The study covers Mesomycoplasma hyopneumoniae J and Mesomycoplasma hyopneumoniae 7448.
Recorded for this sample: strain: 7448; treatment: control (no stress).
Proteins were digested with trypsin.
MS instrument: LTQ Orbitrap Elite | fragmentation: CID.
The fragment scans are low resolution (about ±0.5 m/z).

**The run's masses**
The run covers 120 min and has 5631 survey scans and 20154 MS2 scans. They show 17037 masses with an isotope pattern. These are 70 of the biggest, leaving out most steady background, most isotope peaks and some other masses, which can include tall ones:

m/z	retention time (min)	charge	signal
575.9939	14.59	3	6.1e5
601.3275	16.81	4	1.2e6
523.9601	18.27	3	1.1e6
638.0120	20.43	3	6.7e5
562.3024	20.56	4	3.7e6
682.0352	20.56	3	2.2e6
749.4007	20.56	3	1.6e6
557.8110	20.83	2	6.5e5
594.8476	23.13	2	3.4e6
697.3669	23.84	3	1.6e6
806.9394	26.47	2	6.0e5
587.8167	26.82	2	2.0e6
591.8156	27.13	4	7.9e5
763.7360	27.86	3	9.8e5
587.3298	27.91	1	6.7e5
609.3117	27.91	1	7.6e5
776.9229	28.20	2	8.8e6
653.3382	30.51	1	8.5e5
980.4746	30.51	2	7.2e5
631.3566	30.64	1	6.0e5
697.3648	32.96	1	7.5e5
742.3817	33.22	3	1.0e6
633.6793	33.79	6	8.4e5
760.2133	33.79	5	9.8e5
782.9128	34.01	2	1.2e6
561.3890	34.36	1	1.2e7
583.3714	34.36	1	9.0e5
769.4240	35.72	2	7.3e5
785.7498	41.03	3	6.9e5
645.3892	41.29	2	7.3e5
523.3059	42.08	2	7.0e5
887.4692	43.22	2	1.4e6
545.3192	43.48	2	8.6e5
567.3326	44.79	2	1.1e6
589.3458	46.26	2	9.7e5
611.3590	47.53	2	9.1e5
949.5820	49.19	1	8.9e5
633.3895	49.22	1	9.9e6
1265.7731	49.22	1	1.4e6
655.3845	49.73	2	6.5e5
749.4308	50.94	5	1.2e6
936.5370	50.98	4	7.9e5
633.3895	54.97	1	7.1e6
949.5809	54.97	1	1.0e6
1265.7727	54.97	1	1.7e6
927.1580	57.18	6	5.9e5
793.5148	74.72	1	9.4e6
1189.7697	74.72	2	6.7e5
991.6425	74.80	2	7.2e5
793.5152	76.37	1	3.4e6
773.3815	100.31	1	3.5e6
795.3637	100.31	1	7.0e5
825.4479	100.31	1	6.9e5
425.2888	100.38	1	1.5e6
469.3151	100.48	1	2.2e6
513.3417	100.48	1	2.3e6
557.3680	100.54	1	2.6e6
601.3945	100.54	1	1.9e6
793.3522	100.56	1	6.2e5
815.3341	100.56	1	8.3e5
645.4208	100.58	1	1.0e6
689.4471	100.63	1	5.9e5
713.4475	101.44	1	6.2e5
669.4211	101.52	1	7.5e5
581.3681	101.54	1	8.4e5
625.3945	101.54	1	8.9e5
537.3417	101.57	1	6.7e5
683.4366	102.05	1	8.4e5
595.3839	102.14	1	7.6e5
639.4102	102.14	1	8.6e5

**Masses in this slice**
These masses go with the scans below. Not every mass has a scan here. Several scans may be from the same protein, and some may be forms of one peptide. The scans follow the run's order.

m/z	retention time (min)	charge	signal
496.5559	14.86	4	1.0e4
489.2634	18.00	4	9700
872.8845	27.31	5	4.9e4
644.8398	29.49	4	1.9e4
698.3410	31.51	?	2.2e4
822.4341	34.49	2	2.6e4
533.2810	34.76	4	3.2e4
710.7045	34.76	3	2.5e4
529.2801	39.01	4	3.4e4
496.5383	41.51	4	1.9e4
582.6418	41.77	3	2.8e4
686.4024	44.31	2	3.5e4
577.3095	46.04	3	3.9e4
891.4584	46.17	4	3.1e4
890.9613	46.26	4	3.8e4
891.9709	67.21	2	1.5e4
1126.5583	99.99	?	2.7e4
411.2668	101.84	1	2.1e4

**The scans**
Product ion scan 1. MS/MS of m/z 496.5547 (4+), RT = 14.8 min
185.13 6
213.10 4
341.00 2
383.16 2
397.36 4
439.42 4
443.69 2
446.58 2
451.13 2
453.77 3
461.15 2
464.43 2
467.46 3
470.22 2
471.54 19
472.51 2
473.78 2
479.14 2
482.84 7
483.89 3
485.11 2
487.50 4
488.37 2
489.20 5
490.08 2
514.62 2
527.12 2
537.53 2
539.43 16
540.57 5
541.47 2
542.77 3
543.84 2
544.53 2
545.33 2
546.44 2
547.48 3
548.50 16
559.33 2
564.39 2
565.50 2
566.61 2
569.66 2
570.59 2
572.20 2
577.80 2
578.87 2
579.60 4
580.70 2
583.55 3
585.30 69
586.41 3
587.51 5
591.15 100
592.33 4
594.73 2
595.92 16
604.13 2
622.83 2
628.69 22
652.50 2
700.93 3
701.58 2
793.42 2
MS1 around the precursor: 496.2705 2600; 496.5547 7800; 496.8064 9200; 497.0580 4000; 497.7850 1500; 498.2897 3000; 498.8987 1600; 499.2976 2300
Match: VIQNKPIILNRAPTLHR 99%
Source protein: DNA-directed RNA polymerase subunit beta' (rpoC, Q4A7B0)
Labelled peaks: a2 at 185.13; b8^2 at 453.77; y8^2 at 482.84; y9^2 at 539.43; y14^3 at 548.50; b5 at 583.55; y15-H2O^3 at 585.30; y15^3 at 591.15; y10^2 at 595.92; y16^3 at 628.69; y12^2 at 700.93

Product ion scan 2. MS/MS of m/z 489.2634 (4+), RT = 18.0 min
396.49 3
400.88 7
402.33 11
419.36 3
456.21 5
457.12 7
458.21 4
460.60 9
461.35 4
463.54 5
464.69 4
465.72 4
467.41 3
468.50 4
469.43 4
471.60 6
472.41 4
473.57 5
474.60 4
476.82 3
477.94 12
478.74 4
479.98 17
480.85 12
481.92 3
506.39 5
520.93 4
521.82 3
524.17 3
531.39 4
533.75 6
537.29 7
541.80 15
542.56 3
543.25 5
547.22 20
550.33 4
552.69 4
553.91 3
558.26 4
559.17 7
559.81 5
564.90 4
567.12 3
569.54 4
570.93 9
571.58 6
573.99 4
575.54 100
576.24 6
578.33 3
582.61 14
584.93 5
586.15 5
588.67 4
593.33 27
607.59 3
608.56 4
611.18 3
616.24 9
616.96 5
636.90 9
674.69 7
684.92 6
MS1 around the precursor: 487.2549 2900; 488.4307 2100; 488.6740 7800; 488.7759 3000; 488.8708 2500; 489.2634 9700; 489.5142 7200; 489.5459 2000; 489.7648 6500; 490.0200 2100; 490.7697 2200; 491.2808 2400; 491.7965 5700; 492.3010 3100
Match: none found

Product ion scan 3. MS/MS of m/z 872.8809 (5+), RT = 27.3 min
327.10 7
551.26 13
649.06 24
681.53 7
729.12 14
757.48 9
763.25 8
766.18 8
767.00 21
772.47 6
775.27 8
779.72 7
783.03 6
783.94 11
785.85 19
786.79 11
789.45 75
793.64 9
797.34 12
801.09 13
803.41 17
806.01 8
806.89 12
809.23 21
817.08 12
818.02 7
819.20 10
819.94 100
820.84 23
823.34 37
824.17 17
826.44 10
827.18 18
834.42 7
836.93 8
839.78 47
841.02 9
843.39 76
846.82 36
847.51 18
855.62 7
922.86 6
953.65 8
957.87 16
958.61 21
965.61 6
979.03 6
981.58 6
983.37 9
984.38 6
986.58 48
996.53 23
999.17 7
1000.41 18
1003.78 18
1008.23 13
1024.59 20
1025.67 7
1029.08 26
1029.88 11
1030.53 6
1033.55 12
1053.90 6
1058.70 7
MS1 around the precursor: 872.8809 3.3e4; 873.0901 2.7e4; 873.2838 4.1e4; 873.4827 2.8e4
Match: unidentified

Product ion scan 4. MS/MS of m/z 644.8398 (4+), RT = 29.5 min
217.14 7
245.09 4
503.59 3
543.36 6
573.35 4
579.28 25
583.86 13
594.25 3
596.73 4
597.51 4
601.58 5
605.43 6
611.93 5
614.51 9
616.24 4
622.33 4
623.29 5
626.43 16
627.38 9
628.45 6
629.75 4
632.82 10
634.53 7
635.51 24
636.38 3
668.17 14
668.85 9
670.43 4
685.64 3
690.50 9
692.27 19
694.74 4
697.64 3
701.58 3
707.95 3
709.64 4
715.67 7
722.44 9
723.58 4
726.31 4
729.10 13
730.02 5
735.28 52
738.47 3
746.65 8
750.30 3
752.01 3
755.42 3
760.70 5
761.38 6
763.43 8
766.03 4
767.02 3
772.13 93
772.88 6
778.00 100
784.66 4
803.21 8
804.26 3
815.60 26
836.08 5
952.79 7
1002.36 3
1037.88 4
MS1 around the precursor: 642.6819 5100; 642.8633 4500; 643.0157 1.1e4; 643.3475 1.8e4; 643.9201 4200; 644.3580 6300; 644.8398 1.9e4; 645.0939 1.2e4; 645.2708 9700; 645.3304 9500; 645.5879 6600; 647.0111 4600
Match: MLQEAVDALIDNQKKSTNQVTTK picked at isotope +1 25%; else MLQEAVDALIDNQ[Deamidated]KKSTNQVTTK 25%; else MLQEAVDALIDN[Deamidated]QKKSTNQVTTK 20%
Source protein: DNA-directed RNA polymerase subunit beta' (rpoC, Q4A7B0), if the peptide is right
Labelled peaks under the best match: a2 at 217.14; b2 at 245.09; b5 at 573.35; y17^3 at 635.51; y6 at 690.50; y19^3 at 692.27; y20^3 at 735.28; y21-H2O^3 or y21-NH3^3 at 772.13; y21^3 at 778.00; y14^2 at 803.21; y22^3 at 815.60

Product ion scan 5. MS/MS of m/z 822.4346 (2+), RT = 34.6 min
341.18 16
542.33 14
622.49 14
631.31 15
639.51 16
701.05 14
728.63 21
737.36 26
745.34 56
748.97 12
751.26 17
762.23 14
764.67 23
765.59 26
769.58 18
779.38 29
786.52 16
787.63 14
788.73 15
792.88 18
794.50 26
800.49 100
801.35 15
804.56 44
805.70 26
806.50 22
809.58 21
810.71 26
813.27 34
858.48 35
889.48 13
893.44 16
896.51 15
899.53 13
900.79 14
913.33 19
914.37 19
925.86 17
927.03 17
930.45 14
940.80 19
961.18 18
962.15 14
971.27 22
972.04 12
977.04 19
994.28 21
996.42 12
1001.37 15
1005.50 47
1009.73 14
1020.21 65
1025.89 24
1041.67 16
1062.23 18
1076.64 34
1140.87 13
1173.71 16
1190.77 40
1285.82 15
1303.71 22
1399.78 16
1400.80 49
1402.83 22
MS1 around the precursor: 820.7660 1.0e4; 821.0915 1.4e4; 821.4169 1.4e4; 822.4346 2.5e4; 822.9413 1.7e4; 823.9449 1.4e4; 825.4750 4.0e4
Match: LQVINAFINSGQDPK 90%
Source protein: DNA-directed RNA polymerase subunit beta' (rpoC, Q4A7B0)
Labelled peaks: b3 or y3-H2O at 341.18; b6-NH3 at 622.49; y6 at 631.31; b6 at 639.51; y7 at 745.34; b7 at 786.52; parent-H2O^2 at 813.27; y8 at 858.48; b8 at 899.53; y9 at 1005.50; y10 at 1076.64; y11 at 1190.77; b12 at 1285.82; y12 at 1303.71; b13 at 1400.80; y13 at 1402.83

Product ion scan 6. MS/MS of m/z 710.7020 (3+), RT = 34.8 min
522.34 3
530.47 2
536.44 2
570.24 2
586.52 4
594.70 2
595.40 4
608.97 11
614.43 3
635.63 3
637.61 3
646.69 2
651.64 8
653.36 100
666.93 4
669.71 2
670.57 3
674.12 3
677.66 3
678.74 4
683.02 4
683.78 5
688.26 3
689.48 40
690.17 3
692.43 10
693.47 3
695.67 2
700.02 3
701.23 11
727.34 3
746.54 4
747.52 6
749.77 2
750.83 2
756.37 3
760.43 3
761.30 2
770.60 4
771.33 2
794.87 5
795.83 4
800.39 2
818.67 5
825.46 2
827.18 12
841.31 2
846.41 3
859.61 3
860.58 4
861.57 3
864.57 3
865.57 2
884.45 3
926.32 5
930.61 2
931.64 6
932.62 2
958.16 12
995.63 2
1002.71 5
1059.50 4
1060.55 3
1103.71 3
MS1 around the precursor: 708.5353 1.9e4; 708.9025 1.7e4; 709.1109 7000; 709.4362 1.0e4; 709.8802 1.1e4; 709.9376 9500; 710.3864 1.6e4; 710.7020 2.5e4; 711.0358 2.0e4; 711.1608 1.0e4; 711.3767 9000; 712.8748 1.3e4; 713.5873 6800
Match: SKFDIRNPLSFFM[Oxidation]KNNR 99%
Source protein: DNA-directed RNA polymerase subunit beta' (rpoC, Q4A7B0)
Labelled peaks: b11^2 at 653.36; y11^2 at 692.43; b6 at 747.52; y6 at 825.46; y13^2 at 827.18; y15^2 at 958.16; y8 at 1059.50; y8 isotope at 1060.55

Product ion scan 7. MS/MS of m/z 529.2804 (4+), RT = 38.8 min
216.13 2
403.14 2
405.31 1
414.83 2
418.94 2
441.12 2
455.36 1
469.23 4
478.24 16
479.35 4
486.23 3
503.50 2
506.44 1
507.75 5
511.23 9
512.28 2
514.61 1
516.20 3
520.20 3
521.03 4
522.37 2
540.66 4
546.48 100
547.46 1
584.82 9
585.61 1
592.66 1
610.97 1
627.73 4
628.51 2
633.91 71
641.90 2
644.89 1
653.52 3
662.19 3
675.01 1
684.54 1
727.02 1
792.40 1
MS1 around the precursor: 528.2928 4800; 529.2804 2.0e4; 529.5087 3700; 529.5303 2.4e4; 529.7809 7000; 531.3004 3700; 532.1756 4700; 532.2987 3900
Match: SKFDIRNPLSFFMKNNR 99%
Source protein: DNA-directed RNA polymerase subunit beta' (rpoC, Q4A7B0)
Labelled peaks: y3 at 403.14; b4 at 478.24; b4 isotope at 479.35; y13^3 at 546.48; y14^3 at 584.82; y15^3 at 633.91; b11^2 at 653.52; y5 at 662.19

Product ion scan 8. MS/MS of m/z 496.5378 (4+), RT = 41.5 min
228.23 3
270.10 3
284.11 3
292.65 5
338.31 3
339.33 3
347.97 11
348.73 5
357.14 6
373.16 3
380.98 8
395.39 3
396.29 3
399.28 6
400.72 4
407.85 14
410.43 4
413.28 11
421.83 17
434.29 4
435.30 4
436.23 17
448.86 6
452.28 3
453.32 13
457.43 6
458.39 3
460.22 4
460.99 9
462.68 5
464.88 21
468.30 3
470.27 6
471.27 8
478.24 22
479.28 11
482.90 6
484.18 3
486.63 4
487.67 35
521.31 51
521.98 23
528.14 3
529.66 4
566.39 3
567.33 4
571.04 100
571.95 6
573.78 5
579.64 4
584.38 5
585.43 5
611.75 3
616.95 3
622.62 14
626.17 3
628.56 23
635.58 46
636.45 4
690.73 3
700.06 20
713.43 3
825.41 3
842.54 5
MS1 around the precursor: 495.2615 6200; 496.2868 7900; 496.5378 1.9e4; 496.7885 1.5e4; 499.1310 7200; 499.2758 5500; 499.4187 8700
Match: VKEINEEVLQVIRDVAK picked at isotope +1 90%
Source protein: Small ribosomal subunit protein uS13 (rpsM, Q4A8J5)
Labelled peaks: b2 at 228.23; y9^3 at 347.97; y10^3 at 380.98; b7^2 at 421.83; b4-NH3 at 453.32; y8^2 at 464.88; b4 at 470.27; y9^2 at 521.31; y10^2 at 571.04; b5 at 584.38; y16^3 at 628.56; y11^2 at 635.58; y12^2 at 700.06; b6 at 713.43; b7 at 842.54

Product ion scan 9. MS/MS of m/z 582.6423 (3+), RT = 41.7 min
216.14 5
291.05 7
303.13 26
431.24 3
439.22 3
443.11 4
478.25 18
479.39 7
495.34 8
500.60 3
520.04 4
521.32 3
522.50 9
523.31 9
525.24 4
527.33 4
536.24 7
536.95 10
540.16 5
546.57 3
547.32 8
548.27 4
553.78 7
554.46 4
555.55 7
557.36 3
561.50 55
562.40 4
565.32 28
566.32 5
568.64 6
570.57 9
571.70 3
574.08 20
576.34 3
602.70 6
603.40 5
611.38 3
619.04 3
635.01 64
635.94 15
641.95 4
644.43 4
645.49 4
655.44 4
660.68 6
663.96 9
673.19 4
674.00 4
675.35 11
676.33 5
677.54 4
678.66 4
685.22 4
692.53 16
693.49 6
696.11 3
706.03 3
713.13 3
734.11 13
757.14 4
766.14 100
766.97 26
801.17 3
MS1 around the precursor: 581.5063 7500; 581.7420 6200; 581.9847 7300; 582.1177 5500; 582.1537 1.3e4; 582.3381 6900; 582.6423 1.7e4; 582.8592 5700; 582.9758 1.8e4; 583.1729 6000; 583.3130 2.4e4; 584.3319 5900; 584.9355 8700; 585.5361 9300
Compared with scan 6, the neutral mass is about 384.18 Da lighter. Moved by the same mass, divided by the ion's charge: scan 6's y8 to 675.35 (y5 here), y13^2 to 635.01 (y10^2 here), y15^2 to 766.14 (y12^2 here).
Match: SKFDIRNPLSFFM[Oxidation]K 99%
Source protein: DNA-directed RNA polymerase subunit beta' (rpoC, Q4A7B0)
Labelled peaks: b2 at 216.14; b4 at 478.25; b4 isotope at 479.39; y10^2 at 635.01; y5 at 675.35; y5 isotope at 676.33; y11^2 at 692.53; y12^2 at 766.14

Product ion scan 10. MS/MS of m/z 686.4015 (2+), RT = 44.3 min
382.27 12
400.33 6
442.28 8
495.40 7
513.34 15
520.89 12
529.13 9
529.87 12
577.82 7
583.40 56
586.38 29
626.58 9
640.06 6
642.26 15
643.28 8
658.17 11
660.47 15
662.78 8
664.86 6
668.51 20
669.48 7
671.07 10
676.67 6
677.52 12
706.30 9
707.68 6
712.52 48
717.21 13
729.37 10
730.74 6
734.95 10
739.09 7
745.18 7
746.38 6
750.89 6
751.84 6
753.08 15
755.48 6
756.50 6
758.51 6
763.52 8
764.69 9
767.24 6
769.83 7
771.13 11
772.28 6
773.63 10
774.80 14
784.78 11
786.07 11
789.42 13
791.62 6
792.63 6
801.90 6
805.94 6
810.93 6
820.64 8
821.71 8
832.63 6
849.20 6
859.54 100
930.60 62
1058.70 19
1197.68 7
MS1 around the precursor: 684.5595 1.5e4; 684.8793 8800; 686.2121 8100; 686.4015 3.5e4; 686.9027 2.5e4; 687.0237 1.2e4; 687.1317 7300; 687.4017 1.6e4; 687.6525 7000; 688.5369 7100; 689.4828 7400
Match: LSIQAFEPVLVR 99%
Source protein: DNA-directed RNA polymerase subunit beta' (rpoC, Q4A7B0)
Labelled peaks: b4 at 442.28; b5-H2O at 495.40; b5 at 513.34; y9^2 at 529.87; y5 at 583.40; y10^2 at 586.38; b6 at 660.47; parent-H2O^2 at 677.52; y6 at 712.52; b7 at 789.42; y7 at 859.54; y8 at 930.60; y9 at 1058.70; b11 at 1197.68

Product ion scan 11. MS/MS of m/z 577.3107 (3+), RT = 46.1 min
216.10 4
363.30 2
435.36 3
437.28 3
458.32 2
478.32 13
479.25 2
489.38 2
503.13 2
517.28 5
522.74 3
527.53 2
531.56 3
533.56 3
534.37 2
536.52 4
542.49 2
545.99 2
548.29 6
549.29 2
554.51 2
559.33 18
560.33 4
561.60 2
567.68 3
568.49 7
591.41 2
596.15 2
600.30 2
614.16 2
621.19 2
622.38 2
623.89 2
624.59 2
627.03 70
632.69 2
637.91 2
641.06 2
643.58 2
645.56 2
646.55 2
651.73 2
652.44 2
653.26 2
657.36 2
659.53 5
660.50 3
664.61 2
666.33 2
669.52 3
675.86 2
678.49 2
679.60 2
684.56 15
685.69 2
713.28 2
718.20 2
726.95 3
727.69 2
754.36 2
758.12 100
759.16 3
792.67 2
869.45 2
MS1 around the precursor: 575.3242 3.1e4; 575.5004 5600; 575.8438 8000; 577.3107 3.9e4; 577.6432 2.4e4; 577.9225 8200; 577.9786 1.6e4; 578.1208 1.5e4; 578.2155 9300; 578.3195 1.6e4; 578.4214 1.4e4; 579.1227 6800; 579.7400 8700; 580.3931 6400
Against scan 9, this peptide measures about 15.99 Da lighter. Recurring here: scan 9's b2 and b4. Shifted by that mass, divided by the ion's charge: that scan's y5 to 659.53, y10^2 to 627.03, y11^2 to 684.56, y12^2 to 758.12.
Match: SKFDIRNPLSFFMK 99%
Source protein: DNA-directed RNA polymerase subunit beta' (rpoC, Q4A7B0)
Labelled peaks: b2 at 216.10; y7^2 at 435.36; b4 at 478.32; b4 isotope at 479.25; b9^2 at 536.52; y10^2 at 627.03; y5 at 659.53; y5 isotope at 660.50; y11^2 at 684.56; b12^2 at 726.95; y12^2 at 758.12; b13^2 at 792.67

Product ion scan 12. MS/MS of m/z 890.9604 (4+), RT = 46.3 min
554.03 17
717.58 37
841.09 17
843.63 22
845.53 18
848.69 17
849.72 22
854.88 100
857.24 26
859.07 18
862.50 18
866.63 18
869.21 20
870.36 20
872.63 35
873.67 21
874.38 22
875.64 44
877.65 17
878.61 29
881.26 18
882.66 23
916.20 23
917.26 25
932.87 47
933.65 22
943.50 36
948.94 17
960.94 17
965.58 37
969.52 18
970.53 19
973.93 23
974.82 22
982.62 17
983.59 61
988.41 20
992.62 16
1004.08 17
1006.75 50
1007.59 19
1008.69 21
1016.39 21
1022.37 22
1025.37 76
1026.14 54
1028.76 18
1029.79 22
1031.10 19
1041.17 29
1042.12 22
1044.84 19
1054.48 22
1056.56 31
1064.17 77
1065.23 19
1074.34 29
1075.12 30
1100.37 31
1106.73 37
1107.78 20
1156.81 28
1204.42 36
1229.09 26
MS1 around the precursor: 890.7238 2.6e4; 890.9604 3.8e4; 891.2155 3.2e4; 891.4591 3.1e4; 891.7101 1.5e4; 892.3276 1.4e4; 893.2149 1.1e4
Match: AIQLHPLVTAGFNADFDGDQM[Oxidation]AVHIPISPEAIR picked at isotope +1 65%; else AIQLHPLVTAGFN[Deamidated]ADFDGDQM[Oxidation]AVHIPISPEAIR 10%; else AIQ[Deamidated]LHPLVTAGFNADFDGDQM[Oxidation]AVHIPISPEAIR 5%
Source protein: DNA-directed RNA polymerase subunit beta' (rpoC, Q4A7B0), if the peptide is right
Labelled peaks under the best match: b14^2 at 717.58; b16^2 at 848.69; b8 at 872.63; b8 isotope at 873.67; y16^2 at 875.64; y8 at 882.66; y17^2 at 932.87; y18^2 at 1006.75; y19^2 at 1064.17

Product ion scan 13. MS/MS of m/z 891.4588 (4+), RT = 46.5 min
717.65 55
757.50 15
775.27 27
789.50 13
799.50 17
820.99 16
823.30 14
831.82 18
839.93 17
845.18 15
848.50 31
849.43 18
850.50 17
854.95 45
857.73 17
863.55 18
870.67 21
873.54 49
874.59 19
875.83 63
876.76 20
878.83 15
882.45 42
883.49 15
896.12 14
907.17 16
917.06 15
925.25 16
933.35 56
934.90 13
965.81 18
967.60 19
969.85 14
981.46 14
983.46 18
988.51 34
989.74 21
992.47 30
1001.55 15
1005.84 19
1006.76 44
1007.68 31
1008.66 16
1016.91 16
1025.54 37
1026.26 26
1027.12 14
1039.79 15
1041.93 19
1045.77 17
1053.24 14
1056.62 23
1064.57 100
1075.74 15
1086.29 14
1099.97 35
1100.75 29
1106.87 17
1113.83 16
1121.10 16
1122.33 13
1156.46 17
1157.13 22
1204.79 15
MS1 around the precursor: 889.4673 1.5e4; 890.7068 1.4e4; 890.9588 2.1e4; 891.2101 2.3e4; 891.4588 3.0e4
Match: AIQLHPLVTAGFNADFDGDQ[Deamidated]M[Oxidation]AVHIPISPEAIR picked at isotope +2 30%; else AIQ[Deamidated]LHPLVTAGFNADFDGDQM[Oxidation]AVHIPISPEAIR picked at isotope +2 15%; else AIQLHPLVTAGFN[Deamidated]ADFDGDQM[Oxidation]AVHIPISPEAIR picked at isotope +2 10%
Source protein: DNA-directed RNA polymerase subunit beta' (rpoC, Q4A7B0), if the peptide is right
Labelled peaks under the best match: b14^2 at 717.65; b16^2 at 848.50; y16^2 at 875.83; y8 at 882.45; y8 isotope at 883.49; y17^2 at 933.35; b19^2 at 992.47; y18^2 at 1006.76; b29^3 at 1025.54; b20^2 at 1056.62; y19^2 at 1064.57; y20^2 at 1099.97

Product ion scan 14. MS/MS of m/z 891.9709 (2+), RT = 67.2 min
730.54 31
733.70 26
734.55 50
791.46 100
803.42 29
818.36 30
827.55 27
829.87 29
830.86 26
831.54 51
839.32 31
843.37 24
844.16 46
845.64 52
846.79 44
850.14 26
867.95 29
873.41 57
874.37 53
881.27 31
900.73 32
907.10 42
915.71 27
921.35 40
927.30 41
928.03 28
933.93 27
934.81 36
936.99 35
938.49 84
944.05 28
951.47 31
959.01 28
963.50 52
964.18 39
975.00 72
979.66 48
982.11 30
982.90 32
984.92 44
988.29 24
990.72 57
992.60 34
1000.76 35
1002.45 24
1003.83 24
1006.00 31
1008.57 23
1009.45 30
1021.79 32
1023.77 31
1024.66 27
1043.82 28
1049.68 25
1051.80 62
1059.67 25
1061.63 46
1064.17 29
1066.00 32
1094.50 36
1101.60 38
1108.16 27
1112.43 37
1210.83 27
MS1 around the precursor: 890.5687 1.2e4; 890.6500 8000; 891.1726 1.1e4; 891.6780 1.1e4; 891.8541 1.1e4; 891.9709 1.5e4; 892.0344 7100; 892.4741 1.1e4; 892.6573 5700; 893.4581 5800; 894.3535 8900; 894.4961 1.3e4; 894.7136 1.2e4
Match: GGLFDELIFGPLVDYK 90%
Source protein: DNA-directed RNA polymerase subunit beta' (rpoC, Q4A7B0)
Labelled peaks: y6 at 734.55; y7 at 791.46; b8-H2O at 827.55; b8 at 845.64; y8 at 938.49; b9 at 992.60; b10 at 1049.68; y9 at 1051.80

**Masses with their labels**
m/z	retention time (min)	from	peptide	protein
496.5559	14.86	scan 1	VIQNKPIILNRAPTLHR	rpoC
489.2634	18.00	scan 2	not assigned	-
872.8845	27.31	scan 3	not assigned	-
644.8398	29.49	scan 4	MLQEAVDALIDNQKKSTNQVTTK picked at isotope +1 (only a guess)	rpoC, if the peptide is right
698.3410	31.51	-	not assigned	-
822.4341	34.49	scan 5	LQVINAFINSGQDPK	rpoC
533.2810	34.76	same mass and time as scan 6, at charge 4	SKFDIRNPLSFFM[Oxidation]KNNR	rpoC
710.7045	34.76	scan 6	SKFDIRNPLSFFM[Oxidation]KNNR	rpoC
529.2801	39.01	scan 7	SKFDIRNPLSFFMKNNR	rpoC
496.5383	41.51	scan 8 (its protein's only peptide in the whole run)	VKEINEEVLQVIRDVAK picked at isotope +1	rpsM (rests on one peptide)
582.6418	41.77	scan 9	SKFDIRNPLSFFM[Oxidation]K	rpoC
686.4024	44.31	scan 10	LSIQAFEPVLVR	rpoC
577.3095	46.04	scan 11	SKFDIRNPLSFFMK	rpoC
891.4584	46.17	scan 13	AIQLHPLVTAGFNADFDGDQ[Deamidated]M[Oxidation]AVHIPISPEAIR picked at isotope +2 (only a guess)	rpoC, if the peptide is right
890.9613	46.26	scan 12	AIQLHPLVTAGFNADFDGDQM[Oxidation]AVHIPISPEAIR picked at isotope +1 (uncertain)	rpoC, if the peptide is right
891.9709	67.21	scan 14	GGLFDELIFGPLVDYK	rpoC
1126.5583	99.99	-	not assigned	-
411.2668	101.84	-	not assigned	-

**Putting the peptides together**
- Scans 1, 5, 6, 7, 9, 10, 11 and 14: 6 peptides of DNA-directed RNA polymerase subunit beta' (rpoC, Q4A7B0). These scans cover residues 54-69, 303-317, 498-526 and 1396-1412 of its 1412 residues. Scans 4, 12 and 13 may belong here too.